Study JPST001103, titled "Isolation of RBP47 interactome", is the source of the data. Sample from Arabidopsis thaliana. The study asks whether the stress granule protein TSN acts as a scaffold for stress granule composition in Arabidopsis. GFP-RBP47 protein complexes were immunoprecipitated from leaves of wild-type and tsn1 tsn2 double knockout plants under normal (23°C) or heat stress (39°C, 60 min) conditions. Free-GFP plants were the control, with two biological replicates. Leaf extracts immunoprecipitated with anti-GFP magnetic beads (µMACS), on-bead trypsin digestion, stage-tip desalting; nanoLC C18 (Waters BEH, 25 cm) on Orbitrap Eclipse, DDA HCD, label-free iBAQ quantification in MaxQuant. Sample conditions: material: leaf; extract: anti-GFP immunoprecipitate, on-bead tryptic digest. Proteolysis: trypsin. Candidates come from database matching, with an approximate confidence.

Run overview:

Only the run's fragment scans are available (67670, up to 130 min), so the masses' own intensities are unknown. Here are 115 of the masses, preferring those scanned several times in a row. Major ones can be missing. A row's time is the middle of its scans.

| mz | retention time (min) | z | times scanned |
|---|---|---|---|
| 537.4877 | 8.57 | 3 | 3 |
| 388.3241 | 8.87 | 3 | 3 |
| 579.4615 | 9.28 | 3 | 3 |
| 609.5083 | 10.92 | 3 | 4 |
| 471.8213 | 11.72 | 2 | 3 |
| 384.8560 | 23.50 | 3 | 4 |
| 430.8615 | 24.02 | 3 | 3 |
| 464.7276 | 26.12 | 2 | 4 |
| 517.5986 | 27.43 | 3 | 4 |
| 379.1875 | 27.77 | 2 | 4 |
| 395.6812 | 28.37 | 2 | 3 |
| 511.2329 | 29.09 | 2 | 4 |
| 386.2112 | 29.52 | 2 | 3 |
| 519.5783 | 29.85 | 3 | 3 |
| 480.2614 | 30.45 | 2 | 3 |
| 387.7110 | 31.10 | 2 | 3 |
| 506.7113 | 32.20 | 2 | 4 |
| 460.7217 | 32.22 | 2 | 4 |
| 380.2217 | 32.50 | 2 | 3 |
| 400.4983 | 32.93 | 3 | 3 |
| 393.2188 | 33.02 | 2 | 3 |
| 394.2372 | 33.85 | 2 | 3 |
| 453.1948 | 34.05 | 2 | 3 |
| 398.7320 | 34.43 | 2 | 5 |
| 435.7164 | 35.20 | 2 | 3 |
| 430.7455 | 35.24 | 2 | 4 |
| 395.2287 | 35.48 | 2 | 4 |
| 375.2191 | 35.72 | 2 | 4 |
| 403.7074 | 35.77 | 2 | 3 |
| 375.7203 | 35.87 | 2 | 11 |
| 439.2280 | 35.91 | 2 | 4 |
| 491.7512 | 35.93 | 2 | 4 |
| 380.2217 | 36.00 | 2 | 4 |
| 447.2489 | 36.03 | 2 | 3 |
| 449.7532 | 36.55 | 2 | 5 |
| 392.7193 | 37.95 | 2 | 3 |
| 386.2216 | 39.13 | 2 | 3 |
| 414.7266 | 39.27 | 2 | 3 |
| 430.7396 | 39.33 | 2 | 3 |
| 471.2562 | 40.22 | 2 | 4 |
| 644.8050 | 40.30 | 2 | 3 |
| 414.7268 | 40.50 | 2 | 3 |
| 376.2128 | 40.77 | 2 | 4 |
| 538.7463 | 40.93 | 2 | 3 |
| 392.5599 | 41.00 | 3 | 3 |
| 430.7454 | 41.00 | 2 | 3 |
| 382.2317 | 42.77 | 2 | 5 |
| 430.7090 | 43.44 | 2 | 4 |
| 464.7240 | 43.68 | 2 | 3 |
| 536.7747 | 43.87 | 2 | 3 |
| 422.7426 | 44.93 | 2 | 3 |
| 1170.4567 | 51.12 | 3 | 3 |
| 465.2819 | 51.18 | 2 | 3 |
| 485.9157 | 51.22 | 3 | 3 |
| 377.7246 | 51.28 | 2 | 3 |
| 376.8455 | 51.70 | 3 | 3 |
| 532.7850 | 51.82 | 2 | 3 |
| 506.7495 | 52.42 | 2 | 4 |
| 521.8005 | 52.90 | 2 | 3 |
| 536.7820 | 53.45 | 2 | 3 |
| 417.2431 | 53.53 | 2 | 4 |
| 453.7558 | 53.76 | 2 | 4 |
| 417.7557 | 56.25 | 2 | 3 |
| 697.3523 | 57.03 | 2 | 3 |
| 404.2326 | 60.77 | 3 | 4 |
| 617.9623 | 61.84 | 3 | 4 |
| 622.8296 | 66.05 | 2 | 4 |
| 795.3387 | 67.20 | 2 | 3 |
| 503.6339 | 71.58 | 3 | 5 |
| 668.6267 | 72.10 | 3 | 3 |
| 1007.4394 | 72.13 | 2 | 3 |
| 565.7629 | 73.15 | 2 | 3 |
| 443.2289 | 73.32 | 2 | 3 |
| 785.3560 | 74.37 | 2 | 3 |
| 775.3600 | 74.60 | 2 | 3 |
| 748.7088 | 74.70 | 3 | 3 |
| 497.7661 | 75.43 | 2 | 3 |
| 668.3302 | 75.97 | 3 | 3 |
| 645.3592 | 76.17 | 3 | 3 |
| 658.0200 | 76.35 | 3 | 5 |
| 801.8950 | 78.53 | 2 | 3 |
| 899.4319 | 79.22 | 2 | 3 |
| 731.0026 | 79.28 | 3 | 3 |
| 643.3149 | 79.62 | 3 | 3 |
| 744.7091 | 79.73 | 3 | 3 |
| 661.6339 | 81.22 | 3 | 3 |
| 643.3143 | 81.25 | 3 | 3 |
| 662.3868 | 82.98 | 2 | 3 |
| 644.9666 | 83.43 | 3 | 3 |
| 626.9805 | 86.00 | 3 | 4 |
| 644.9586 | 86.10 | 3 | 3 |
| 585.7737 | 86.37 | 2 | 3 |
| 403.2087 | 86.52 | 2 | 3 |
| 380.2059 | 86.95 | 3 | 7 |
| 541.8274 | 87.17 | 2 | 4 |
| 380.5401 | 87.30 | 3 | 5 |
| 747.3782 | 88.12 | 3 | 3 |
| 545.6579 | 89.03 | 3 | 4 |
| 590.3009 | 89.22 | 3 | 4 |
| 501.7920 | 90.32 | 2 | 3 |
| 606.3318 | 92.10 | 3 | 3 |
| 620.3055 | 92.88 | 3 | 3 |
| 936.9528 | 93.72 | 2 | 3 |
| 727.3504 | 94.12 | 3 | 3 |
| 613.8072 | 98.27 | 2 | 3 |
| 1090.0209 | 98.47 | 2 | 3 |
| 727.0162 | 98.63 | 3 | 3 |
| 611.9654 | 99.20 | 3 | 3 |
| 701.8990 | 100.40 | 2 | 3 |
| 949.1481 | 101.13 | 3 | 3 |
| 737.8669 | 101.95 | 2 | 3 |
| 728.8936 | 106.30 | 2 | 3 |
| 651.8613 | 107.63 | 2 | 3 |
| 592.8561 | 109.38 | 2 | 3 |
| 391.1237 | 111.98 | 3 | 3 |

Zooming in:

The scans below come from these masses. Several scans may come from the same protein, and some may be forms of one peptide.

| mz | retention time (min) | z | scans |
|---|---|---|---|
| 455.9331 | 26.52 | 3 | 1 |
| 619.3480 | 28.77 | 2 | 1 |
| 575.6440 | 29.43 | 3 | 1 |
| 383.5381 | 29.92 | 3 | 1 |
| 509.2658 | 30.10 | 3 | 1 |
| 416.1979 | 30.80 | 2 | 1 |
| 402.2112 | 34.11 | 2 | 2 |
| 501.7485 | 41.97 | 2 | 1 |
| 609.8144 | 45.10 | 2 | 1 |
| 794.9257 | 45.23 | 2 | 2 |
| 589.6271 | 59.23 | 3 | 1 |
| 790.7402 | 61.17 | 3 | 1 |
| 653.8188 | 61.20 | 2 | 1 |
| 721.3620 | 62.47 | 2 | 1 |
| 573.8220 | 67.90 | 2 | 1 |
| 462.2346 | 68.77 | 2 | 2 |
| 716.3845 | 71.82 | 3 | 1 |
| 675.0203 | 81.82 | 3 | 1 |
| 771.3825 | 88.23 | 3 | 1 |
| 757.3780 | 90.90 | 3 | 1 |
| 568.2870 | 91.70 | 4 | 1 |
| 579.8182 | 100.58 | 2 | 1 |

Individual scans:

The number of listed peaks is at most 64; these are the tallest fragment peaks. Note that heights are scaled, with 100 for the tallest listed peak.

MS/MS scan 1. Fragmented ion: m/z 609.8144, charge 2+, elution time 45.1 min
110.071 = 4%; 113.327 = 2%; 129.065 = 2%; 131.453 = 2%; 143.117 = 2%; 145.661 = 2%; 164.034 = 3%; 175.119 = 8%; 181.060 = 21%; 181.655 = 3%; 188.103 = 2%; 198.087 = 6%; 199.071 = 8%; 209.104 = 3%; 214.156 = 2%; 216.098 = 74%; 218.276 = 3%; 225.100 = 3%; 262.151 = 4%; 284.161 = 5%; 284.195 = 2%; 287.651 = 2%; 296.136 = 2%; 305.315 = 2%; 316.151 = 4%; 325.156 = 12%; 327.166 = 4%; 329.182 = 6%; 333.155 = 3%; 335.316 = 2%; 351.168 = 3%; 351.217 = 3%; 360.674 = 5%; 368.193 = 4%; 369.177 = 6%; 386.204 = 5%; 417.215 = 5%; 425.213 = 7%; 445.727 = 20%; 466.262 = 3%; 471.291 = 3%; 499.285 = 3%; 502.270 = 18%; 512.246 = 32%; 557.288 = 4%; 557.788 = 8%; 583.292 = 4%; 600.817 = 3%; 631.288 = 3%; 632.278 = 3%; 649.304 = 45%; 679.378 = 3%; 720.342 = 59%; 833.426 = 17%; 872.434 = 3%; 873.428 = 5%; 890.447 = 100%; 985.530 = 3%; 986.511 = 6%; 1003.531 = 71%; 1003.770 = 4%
Peaks accounted for:
- 175.12: y1
- 262.15: y2
- 425.21: y3
- 512.25: y4
- 649.30: y5
- 325.16: y5^2
- 720.34: y6
- 360.67: y6^2
- 833.43: y7
- 417.22: y7^2
- 890.45: y8
- 445.73: y8^2
- 1003.53: y9
- 502.27: y9^2
- 216.10: b2
- 329.18: b3
- 386.20: b4
- 499.29: b5
- 631.29: y5-18
- 632.28: y5-17
- 316.15: y5-18^2
- 872.43: y8-18
- 873.43: y8-17
- 986.51: y9-17
- 557.29: y10-18^2
- 557.79: y10-17^2
- 198.09: b2-18
- 199.07: b2-17
- 368.19: b4-18
- 369.18: b4-17
- 188.10: a2
- 471.29: a5
- 209.10: int(AH)
- 225.10: int(HS)
- 284.20: int(LGL)
- 296.14: int(AHS)
- 110.07: immonium H
Putative peptide: SQLGLAHSYSR (confident, 99%)
From: Nucleolar protein 56 (At1g56110, A0A178WNA8)

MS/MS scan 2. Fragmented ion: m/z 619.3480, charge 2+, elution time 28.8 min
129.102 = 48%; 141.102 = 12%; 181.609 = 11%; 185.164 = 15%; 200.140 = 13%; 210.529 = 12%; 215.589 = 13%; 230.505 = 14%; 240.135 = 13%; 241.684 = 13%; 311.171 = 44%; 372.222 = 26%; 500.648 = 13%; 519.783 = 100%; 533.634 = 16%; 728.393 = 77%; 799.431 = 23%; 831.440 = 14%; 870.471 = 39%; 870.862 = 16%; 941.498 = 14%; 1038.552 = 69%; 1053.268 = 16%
Peaks accounted for:
- 372.22: y3
- 728.39: y7
- 799.43: y8
- 870.47: y9
- 941.50: y10
- 1038.55: y11
- 519.78: y11^2
- 200.14: b2
- 129.10: y1-18
- 240.14: int(PAA)
- 311.17: int(PAAA)
Putative peptide: AKPAAAPASTPQK (confident, 99%)
From: Histone deacetylase HDT2 (HDT2, Q56WH4)

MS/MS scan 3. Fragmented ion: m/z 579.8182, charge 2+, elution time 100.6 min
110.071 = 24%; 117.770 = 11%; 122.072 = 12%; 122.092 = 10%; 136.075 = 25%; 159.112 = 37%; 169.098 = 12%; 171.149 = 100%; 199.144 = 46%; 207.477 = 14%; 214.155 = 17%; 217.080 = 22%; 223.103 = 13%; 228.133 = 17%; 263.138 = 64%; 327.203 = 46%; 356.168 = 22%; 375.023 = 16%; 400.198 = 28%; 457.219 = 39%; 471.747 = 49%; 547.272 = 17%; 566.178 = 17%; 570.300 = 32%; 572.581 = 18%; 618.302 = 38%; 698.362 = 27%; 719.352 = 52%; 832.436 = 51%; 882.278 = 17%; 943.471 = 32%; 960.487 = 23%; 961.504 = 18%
Peaks accounted for:
- 263.14: y2
- 400.20: y3
- 547.27: y4
- 618.30: y5
- 719.35: y6
- 832.44: y7
- 960.49: y8
- 199.14: b2
- 327.20: b3
- 943.47: y8-17
- 471.75: y8-18^2
- 171.15: a2
- 228.13: int(VQ)
- 457.22: int(TAFH)
- 110.07: immonium H
Putative peptide: VVQLTAFHPF (confident, 99%)
From: Nucleolar protein 56 (At1g56110, A0A178WNA8)

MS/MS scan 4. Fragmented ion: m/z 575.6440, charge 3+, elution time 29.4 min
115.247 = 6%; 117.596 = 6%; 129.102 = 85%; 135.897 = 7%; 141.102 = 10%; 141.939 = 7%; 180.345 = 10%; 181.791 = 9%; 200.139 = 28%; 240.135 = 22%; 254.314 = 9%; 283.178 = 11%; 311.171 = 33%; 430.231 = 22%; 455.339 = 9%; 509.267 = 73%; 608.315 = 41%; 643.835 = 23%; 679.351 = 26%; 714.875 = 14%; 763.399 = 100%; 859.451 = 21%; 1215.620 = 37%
Compared with scan 2, the neutral mass is about 487.23 Da heavier. The peaks in common include scan 2's b2. Shifted by that mass, divided by the ion's charge: scan 2's y3 to 859.45 (y7 here), y7 to 1215.62 (y11 here), y11^2 to 763.40 (y15^2 here).
Peaks accounted for:
- 859.45: y7
- 430.23: y7^2
- 1215.62: y11
- 608.32: y11^2
- 643.84: y12^2
- 679.35: y13^2
- 714.88: y14^2
- 763.40: y15^2
- 509.27: y15^3
- 200.14: b2
- 129.10: y1-18
- 240.14: int(PAA)
- 311.17: int(PAAA)
Putative peptide: AKPAAAPASTPQKTEEK (probable, 90%)
From: Histone deacetylase HDT2 (HDT2, Q56WH4)

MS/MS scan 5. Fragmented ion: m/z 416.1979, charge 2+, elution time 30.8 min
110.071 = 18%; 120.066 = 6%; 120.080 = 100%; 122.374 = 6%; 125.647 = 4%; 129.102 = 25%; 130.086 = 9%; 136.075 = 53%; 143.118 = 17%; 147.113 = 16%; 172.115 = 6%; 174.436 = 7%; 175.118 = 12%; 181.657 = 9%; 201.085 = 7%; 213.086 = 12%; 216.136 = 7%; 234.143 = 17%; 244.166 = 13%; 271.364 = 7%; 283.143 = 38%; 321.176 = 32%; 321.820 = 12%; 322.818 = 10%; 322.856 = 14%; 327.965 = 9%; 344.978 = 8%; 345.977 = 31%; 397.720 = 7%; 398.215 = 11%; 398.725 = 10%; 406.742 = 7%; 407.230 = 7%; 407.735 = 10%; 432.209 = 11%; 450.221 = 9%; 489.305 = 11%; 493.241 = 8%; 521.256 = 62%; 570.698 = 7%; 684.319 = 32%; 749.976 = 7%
Peaks accounted for:
- 147.11: y1
- 234.14: y2
- 321.18: y3
- 450.22: y4
- 521.26: y5
- 684.32: y6
- 129.10: y1-18
- 130.09: y1-17
- 216.14: y2-18
- 432.21: y4-18
- 283.14: a2
- 201.09: int(AE)
- 120.08: immonium F
- 136.08: immonium Y
Putative peptide: FYAESSK (confident, 99%)
From: Clathrin light chain 2 (CLC2, O04209)

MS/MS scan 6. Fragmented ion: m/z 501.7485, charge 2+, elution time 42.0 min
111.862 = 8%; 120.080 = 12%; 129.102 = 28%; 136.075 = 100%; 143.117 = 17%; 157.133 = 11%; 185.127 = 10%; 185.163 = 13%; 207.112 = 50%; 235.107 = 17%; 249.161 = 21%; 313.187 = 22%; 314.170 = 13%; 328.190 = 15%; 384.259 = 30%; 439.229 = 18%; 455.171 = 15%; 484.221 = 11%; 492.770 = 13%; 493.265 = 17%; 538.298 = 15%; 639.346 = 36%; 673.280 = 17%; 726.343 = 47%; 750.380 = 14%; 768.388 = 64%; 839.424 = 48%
Peaks accounted for:
- 439.23: y3
- 538.30: y4
- 639.35: y5
- 768.39: y6
- 839.42: y7
- 235.11: b2
- 750.38: y6-18
- 207.11: a2
- 136.08: immonium Y
Putative peptide: YAETVTYR (confident, 99%)
From: Serine/threonine protein phosphatase 2A regulatory subunit B''beta (B''BETA, Q5QIT3) (or a close relative)

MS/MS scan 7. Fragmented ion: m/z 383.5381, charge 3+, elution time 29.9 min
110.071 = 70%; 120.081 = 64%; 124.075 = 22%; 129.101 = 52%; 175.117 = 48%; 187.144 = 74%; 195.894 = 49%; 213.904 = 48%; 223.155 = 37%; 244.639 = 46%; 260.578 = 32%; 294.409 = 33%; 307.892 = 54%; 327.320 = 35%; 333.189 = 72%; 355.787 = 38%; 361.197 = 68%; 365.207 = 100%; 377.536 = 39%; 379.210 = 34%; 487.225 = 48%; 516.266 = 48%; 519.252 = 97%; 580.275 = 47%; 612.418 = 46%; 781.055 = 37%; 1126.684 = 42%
Peaks accounted for:
- 175.12: y1
- 333.19: y3
- 519.25: y5
- 379.21: b3
- 516.27: b4
- 361.20: b3-18
- 223.16: a2
- 110.07: immonium H
Putative peptide: HLQHLADGTR selected as M+1 (confident, 99%)
From: Protein FORGETTER 1 (FGT1, F4IF36)

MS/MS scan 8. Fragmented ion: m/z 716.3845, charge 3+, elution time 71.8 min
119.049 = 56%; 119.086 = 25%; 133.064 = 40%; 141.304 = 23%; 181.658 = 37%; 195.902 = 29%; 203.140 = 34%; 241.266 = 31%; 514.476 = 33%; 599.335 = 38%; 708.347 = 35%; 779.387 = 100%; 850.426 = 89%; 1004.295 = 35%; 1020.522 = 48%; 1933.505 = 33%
Peaks accounted for:
- 708.35: y8
- 779.39: y9
- 850.43: y10
- 1020.52: y12
Putative peptide: KIGKDELGDVAGLAATSTASGGK selected as M+1 (possible, 60%); or anything else (possible, 40%)
From: Ribosome biogenesis regulatory protein homolog (At2g37990, Q9SH88), if the peptide is right

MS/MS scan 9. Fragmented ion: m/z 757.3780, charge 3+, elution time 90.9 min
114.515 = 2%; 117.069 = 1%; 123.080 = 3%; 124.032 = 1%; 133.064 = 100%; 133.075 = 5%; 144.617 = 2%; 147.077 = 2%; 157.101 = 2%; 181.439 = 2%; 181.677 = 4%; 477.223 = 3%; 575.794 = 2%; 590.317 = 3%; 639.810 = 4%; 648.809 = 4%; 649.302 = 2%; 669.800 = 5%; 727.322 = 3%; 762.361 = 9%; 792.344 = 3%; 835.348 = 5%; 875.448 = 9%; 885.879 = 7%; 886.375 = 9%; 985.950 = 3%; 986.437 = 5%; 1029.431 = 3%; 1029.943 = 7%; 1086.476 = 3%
Peaks accounted for:
- 590.32: y5
- 762.36: y7
- 875.45: y8
- 477.22: b8^2
- 648.81: b11^2
- 639.81: b11-18^2
Putative peptide: LTEDHIPM[+15.9949]LTEVLGDEDKAK (probable, 90%)
From: Nucleolar protein 56 (At1g56110, A0A178WNA8)

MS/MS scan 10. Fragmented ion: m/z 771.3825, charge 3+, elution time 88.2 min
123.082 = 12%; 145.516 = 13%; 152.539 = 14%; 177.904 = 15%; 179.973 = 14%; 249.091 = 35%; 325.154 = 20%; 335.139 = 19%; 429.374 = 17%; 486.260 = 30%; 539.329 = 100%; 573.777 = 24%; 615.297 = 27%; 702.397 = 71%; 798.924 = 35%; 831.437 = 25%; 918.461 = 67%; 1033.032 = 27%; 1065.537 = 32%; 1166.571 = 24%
Peaks accounted for:
- 539.33: y5
- 702.40: y6
- 831.44: y7
- 1065.54: y9
- 1166.57: y10
- 249.09: b2
- 918.46: b8
- 573.78: b10^2
- 615.30: b11-18^2
Putative peptide: M[+15.9949]TPTKPM[+15.9949]VVETFSEYPPLGR (probable, 90%)
From: Elongation factor 1-alpha 1 (A1, P0DH99)

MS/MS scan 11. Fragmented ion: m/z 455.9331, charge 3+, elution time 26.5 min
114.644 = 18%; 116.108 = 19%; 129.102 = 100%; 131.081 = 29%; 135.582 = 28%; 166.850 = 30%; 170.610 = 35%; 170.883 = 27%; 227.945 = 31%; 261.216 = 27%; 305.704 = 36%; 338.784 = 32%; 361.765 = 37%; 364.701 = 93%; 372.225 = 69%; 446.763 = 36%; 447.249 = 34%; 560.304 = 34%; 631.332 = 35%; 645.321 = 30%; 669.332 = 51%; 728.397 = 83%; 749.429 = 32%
Peaks accounted for:
- 372.23: y3
- 560.30: y5
- 728.40: y7
- 364.70: y7^2
- 129.10: y1-18
Putative peptide: KAKPAAAPASTPQK (probable, 90%)
From: Histone deacetylase HDT2 (HDT2, Q56WH4)

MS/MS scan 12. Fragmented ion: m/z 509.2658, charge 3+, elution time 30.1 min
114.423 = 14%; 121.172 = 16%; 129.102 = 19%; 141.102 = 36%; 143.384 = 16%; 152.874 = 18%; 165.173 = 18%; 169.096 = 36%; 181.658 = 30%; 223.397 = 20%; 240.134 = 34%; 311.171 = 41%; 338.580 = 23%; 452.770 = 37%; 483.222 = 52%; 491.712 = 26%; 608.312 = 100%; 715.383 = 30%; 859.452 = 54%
Peaks accounted for:
- 859.45: y7
- 608.31: y11^2
- 169.10: b2
- 240.13: b3
- 311.17: b4
- 129.10: y1-18
- 141.10: a2
Putative peptide: PAAAPASTPQKTEEK (probable, 90%)
From: Histone deacetylase HDT2 (HDT2, Q56WH4)

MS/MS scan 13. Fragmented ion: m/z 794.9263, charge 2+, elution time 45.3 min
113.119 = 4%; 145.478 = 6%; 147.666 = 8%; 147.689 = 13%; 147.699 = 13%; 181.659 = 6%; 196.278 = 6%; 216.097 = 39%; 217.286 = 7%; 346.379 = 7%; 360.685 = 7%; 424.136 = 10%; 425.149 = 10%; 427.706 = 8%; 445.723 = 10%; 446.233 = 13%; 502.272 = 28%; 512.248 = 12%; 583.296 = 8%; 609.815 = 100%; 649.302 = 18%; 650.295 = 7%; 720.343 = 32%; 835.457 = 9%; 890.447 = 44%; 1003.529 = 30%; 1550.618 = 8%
Relative to scan 1, this peptide measures about 370.22 Da heavier. The peaks in common include scan 1's y4, y5, y6, y8, y8^2, y9 and y9^2.
Peaks accounted for:
- 512.25: y4
- 649.30: y5
- 720.34: y6
- 890.45: y8
- 445.72: y8^2
- 1003.53: y9
- 502.27: y9^2
- 609.82: y11^2
- 216.10: int(SQ)
Putative peptide: LEKSQLGLAHSYSR (probable, 90%)
From: Nucleolar protein 56 (At1g56110, A0A178WNA8)

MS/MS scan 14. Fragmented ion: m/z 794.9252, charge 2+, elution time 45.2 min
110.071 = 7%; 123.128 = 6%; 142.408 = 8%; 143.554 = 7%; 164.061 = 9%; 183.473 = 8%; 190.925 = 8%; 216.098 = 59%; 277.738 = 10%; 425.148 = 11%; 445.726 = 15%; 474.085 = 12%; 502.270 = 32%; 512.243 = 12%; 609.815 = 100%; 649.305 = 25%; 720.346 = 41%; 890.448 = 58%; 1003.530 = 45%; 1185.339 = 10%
Same precursor as scan 13 and at about the same time. The peaks in common include scan 13's y4, y5, y6, y8, y8^2, y9, y9^2 and y11^2.
Peaks accounted for:
- 512.24: y4
- 649.31: y5
- 720.35: y6
- 890.45: y8
- 445.73: y8^2
- 1003.53: y9
- 502.27: y9^2
- 609.82: y11^2
- 216.10: int(SQ)
- 110.07: immonium H
Putative peptide: LEKSQLGLAHSYSR (probable, 90%)
From: Nucleolar protein 56 (At1g56110, A0A178WNA8)

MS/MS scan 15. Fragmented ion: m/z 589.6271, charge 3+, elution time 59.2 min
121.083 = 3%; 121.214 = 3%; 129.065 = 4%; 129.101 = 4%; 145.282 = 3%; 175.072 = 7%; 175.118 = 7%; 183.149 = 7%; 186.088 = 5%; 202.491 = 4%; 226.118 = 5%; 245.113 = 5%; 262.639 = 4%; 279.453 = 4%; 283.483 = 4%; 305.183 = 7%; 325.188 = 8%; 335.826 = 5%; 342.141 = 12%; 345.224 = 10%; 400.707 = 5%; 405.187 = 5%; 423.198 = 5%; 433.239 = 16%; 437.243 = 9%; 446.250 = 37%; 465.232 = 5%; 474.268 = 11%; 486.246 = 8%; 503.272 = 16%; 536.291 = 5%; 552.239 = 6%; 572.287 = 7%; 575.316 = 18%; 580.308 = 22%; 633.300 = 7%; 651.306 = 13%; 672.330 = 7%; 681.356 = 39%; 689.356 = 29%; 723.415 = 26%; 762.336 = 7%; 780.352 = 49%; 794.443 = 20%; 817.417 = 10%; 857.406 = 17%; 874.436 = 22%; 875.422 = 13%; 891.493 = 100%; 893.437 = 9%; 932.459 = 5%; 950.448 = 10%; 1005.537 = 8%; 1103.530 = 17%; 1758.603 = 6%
Peaks accounted for:
- 175.12: y1
- 345.22: y3
- 474.27: y4
- 575.32: y5
- 689.36: y6
- 817.42: y7
- 874.44: y8
- 423.20: b4
- 536.29: b5
- 651.31: b6
- 780.35: b7
- 893.44: b8
- 950.45: b9
- 672.33: y6-17
- 857.41: y8-17
- 405.19: b4-18
- 633.30: b6-18
- 762.34: b7-18
- 875.42: b8-18
- 932.46: b9-18
Putative peptide: EVHGLDEIGQNTEAVR (confident, 99%)
From: Nucleolar protein 56 (At1g56110, A0A178WNA8)

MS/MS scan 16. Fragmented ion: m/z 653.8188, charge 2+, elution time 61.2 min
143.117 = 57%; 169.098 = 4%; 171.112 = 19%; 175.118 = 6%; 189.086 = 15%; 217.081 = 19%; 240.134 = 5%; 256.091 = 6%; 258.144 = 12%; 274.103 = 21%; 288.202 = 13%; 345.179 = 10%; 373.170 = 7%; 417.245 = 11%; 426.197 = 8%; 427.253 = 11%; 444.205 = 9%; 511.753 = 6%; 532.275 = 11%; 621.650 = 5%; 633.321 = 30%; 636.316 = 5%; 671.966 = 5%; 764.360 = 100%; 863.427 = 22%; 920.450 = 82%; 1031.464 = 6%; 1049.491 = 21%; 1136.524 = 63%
Peaks accounted for:
- 175.12: y1
- 288.20: y2
- 417.25: y3
- 532.28: y4
- 633.32: y5
- 764.36: y6
- 863.43: y7
- 920.45: y8
- 1049.49: y9
- 1136.52: y10
- 171.11: b2
- 258.14: b3
- 444.21: b5
- 240.13: b3-18
- 426.20: b5-18
- 143.12: a2
- 189.09: int(SE-28)
- 217.08: int(SE)
- 256.09: int(SEG-18)
- 274.10: int(SEG)
- 373.17: int(VSEG)
Putative peptide: AVSEGVMTDELR (confident, 99%)
From: Nucleolar protein 56 (At1g56110, A0A178WNA8)

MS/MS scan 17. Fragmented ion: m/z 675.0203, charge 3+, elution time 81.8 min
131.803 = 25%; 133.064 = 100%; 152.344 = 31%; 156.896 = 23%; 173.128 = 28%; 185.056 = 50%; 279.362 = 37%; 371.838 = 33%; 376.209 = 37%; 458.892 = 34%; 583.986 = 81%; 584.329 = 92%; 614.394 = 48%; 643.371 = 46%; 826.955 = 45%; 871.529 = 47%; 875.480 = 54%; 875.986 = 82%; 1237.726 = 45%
Peaks accounted for:
- 614.39: y5
- 871.53: y8
- 1237.73: y12
- 826.96: y16^2
- 875.48: y17^2
- 583.99: y17^3
- 185.06: b2-18
- 875.99: y17^2+i
Putative peptide: DSAPGDDKPPTAASVNVLLR (probable, 90%)
From: WD repeat protein (PCP1, Q8L403)

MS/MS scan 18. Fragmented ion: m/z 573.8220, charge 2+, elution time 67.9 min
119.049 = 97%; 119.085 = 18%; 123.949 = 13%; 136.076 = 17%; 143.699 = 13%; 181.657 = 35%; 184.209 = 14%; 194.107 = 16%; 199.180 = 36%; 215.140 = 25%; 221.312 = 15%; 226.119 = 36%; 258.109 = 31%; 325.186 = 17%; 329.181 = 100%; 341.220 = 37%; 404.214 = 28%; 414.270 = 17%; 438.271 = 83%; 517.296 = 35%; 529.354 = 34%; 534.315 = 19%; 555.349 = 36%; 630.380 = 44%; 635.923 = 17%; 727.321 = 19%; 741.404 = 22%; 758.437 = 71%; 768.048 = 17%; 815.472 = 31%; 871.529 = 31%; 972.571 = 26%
Peaks accounted for:
- 404.21: y4
- 517.30: y5
- 630.38: y6
- 758.44: y7
- 871.53: y8
- 972.57: y9
- 329.18: y3-18
- 741.40: y7-17
- 258.11: b3-18
Putative peptide: SSTLQILGAEK (confident, 99%)
From: Nucleolar protein 56 (At1g56110, A0A178WNA8)

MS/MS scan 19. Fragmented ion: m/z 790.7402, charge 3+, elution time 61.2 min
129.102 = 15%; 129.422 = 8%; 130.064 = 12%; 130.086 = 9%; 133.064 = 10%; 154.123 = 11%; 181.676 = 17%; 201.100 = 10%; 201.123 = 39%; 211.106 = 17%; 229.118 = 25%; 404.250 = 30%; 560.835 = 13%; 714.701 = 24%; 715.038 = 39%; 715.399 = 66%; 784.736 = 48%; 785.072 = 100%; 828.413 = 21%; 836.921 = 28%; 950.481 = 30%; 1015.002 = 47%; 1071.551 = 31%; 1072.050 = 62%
Peaks accounted for:
- 404.25: y4
- 715.40: y7
- 836.92: y15^2
- 950.48: y17^2
- 1015.00: y18^2
- 1071.55: y19^2
- 714.70: y19^3
- 229.12: b2
- 828.41: b14^2
- 129.10: y1-18
- 130.09: y1-17
- 211.11: b2-18
- 201.12: a2
- 784.74: prec-18^3
- 785.07: prec-17^3
- 715.04: y19^3+i
- 1072.05: y19^2+i
Putative peptide: EVIENLKQEEEGKEPVDASVK (probable, 90%)
From: Nucleolar protein 56 (At1g56110, A0A178WNA8)

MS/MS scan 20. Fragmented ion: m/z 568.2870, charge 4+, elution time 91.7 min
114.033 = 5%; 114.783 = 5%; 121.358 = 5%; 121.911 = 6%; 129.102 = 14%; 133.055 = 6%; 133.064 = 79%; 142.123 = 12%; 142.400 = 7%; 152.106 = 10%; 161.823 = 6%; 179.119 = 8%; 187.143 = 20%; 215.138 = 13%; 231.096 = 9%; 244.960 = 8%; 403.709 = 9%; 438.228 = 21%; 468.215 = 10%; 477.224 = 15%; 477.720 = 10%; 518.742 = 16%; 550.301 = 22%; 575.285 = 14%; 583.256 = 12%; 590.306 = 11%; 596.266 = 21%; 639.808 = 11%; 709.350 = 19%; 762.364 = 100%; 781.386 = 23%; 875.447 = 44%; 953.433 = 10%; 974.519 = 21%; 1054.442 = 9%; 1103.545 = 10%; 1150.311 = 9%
Same neutral mass as scan 9, at another charge. The peaks in common include scan 9's b8^2, y5, y7 and y8.
Peaks accounted for:
- 590.31: y5
- 762.36: y7
- 875.45: y8
- 438.23: y8^2
- 974.52: y9
- 1103.55: y10
- 781.39: y14^2
- 215.14: b2
- 596.27: b5
- 709.35: b6
- 403.71: b7^2
- 953.43: b8
- 477.22: b8^2
- 129.10: y1-18
- 468.22: b8-18^2
- 575.29: b10-18^2
- 639.81: b11-18^2
- 187.14: a2
- 231.10: int(TE)
Putative peptide: LTEDHIPM[+15.9949]LTEVLGDEDKAK (confident, 99%)
From: Nucleolar protein 56 (At1g56110, A0A178WNA8)

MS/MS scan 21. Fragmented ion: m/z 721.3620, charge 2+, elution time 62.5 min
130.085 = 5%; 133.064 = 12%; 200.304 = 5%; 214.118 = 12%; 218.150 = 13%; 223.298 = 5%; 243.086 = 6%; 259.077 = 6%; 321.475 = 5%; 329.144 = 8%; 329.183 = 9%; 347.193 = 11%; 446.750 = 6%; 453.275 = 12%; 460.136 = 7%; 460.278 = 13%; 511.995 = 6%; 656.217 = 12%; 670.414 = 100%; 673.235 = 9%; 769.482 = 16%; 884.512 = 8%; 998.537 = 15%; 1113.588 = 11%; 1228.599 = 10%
Peaks accounted for:
- 218.15: y2
- 347.19: y3
- 460.28: y4
- 670.41: y6
- 769.48: y7
- 884.51: y8
- 998.54: y9
- 1113.59: y10
- 1228.60: y11
- 214.12: b2
- 329.14: b3
- 673.24: b6
- 130.09: y1-17
- 329.18: y3-18
- 656.22: b6-17
Putative peptide: VNDDNDVPIIEAK (confident, 99%)
From: Ribosome biogenesis regulatory protein homolog (At2g37990, Q9SH88)

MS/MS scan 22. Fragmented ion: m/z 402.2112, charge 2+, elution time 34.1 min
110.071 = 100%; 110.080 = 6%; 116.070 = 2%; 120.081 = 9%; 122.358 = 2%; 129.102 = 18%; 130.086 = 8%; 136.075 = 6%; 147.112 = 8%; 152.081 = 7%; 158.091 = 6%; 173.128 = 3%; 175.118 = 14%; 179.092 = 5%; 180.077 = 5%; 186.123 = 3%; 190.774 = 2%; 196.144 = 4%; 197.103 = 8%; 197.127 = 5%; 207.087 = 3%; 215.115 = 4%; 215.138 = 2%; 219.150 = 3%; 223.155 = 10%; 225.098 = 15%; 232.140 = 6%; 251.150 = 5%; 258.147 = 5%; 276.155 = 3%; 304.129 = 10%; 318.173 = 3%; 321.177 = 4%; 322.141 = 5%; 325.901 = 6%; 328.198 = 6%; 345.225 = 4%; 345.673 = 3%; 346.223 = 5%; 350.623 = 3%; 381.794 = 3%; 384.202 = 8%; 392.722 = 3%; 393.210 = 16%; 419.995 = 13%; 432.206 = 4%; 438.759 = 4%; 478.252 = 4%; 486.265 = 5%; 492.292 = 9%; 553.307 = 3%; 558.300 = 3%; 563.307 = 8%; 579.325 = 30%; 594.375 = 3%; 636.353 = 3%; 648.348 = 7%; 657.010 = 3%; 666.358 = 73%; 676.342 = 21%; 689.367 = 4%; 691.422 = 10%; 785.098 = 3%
Peaks accounted for:
- 175.12: y1
- 232.14: y2
- 345.23: y3
- 492.29: y4
- 579.33: y5
- 666.36: y6
- 225.10: b2
- 158.09: y1-17
- 215.12: y2-17
- 328.20: y3-17
- 648.35: y6-18
- 207.09: b2-18
- 197.10: a2
- 393.21: prec-18^2
- 304.13: int(SSF-18)
- 322.14: int(SSF)
- 110.07: immonium H
- 120.08: immonium F
Putative peptide: HSSFIGR (confident, 99%)
From: Nucleolar protein 56 (At1g56110, A0A178WNA8)

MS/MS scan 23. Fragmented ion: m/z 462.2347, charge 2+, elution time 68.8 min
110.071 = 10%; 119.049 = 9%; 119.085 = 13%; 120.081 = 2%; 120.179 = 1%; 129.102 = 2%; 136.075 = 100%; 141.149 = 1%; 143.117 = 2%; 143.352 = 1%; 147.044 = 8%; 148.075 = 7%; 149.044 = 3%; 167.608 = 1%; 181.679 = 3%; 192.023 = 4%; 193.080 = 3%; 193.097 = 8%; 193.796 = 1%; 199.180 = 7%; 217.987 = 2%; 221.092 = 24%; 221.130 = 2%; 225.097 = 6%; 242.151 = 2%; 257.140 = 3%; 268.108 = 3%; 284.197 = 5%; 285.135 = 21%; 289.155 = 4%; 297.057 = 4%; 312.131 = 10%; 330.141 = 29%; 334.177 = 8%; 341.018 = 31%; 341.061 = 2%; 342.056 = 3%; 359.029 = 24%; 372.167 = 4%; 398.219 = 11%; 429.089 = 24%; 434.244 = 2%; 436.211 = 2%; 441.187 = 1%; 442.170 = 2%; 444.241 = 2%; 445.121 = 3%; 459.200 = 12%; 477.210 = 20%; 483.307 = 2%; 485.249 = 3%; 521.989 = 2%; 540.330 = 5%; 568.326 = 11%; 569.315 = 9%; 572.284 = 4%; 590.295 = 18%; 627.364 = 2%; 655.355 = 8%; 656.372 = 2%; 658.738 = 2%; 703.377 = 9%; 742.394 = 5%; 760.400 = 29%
Peaks accounted for:
- 193.08: y2
- 330.14: y3
- 477.21: y4
- 590.30: y5
- 703.38: y6
- 760.40: y7
- 221.09: b2
- 334.18: b3
- 312.13: y3-18
- 459.20: y4-18
- 572.28: y5-18
- 742.39: y7-18
- 193.10: a2
- 225.10: int(HS)
- 257.14: int(FH-28)
- 284.20: int(GLI)
- 285.14: int(FH)
- 372.17: int(FHS)
- 398.22: int(IFH)
- 485.25: int(IFHS)
- 110.07: immonium H
- 120.08: immonium F
- 136.08: immonium Y
Putative peptide: YGLIFHSS (confident, 99%)
From: Nucleolar protein 56 (At1g56110, A0A178WNA8)

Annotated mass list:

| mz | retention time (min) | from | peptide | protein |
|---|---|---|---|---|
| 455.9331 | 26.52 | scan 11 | KAKPAAAPASTPQK | HDT2 |
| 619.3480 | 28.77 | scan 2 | AKPAAAPASTPQK | HDT2 |
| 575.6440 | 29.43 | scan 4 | AKPAAAPASTPQKTEEK | HDT2 |
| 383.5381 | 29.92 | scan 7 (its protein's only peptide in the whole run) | HLQHLADGTR selected as M+1 | FGT1 (rests on one peptide) |
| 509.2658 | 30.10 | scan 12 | PAAAPASTPQKTEEK | HDT2 |
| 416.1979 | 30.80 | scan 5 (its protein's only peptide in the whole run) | FYAESSK | CLC2 (rests on one peptide) |
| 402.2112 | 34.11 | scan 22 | HSSFIGR | Nucleolar protein 56 (A0A178WNA8) |
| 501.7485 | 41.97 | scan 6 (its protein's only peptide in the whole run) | YAETVTYR | B''BETA (or a close relative) (rests on one peptide) |
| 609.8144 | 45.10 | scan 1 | SQLGLAHSYSR | Nucleolar protein 56 (A0A178WNA8) |
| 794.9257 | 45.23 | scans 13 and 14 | LEKSQLGLAHSYSR | Nucleolar protein 56 (A0A178WNA8) |
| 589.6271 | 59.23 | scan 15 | EVHGLDEIGQNTEAVR | Nucleolar protein 56 (A0A178WNA8) |
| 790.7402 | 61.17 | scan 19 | EVIENLKQEEEGKEPVDASVK | Nucleolar protein 56 (A0A178WNA8) |
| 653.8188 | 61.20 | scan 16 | AVSEGVMTDELR | Nucleolar protein 56 (A0A178WNA8) |
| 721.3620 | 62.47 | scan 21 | VNDDNDVPIIEAK | At2g37990 |
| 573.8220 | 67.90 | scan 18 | SSTLQILGAEK | Nucleolar protein 56 (A0A178WNA8) |
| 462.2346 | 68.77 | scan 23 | YGLIFHSS | Nucleolar protein 56 (A0A178WNA8) |
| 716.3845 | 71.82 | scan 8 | KIGKDELGDVAGLAATSTASGGK selected as M+1 (uncertain) | At2g37990, if the peptide is right |
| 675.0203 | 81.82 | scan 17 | DSAPGDDKPPTAASVNVLLR | PCP1 |
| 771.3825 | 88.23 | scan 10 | M[+15.9949]TPTKPM[+15.9949]VVETFSEYPPLGR | A1 |
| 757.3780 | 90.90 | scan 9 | LTEDHIPM[+15.9949]LTEVLGDEDKAK | Nucleolar protein 56 (A0A178WNA8) |
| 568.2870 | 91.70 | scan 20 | LTEDHIPM[+15.9949]LTEVLGDEDKAK | Nucleolar protein 56 (A0A178WNA8) |
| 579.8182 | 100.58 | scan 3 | VVQLTAFHPF | Nucleolar protein 56 (A0A178WNA8) |

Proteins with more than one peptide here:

- Scans 1, 3, 9, 13, 14, 15, 16, 18, 19, 20, 22 and 23: 10 peptides of Nucleolar protein 56 (At1g56110, A0A178WNA8). These scans cover residues 17-32, 44-53, 65-76, 144-157, 226-245, 326-336, 351-362 and 426-446 of its 522 residues.
- Scans 2, 4, 11 and 12: 4 peptides of Histone deacetylase HDT2 (HDT2, Q56WH4). These scans cover residues 224-241 of its 306 residues.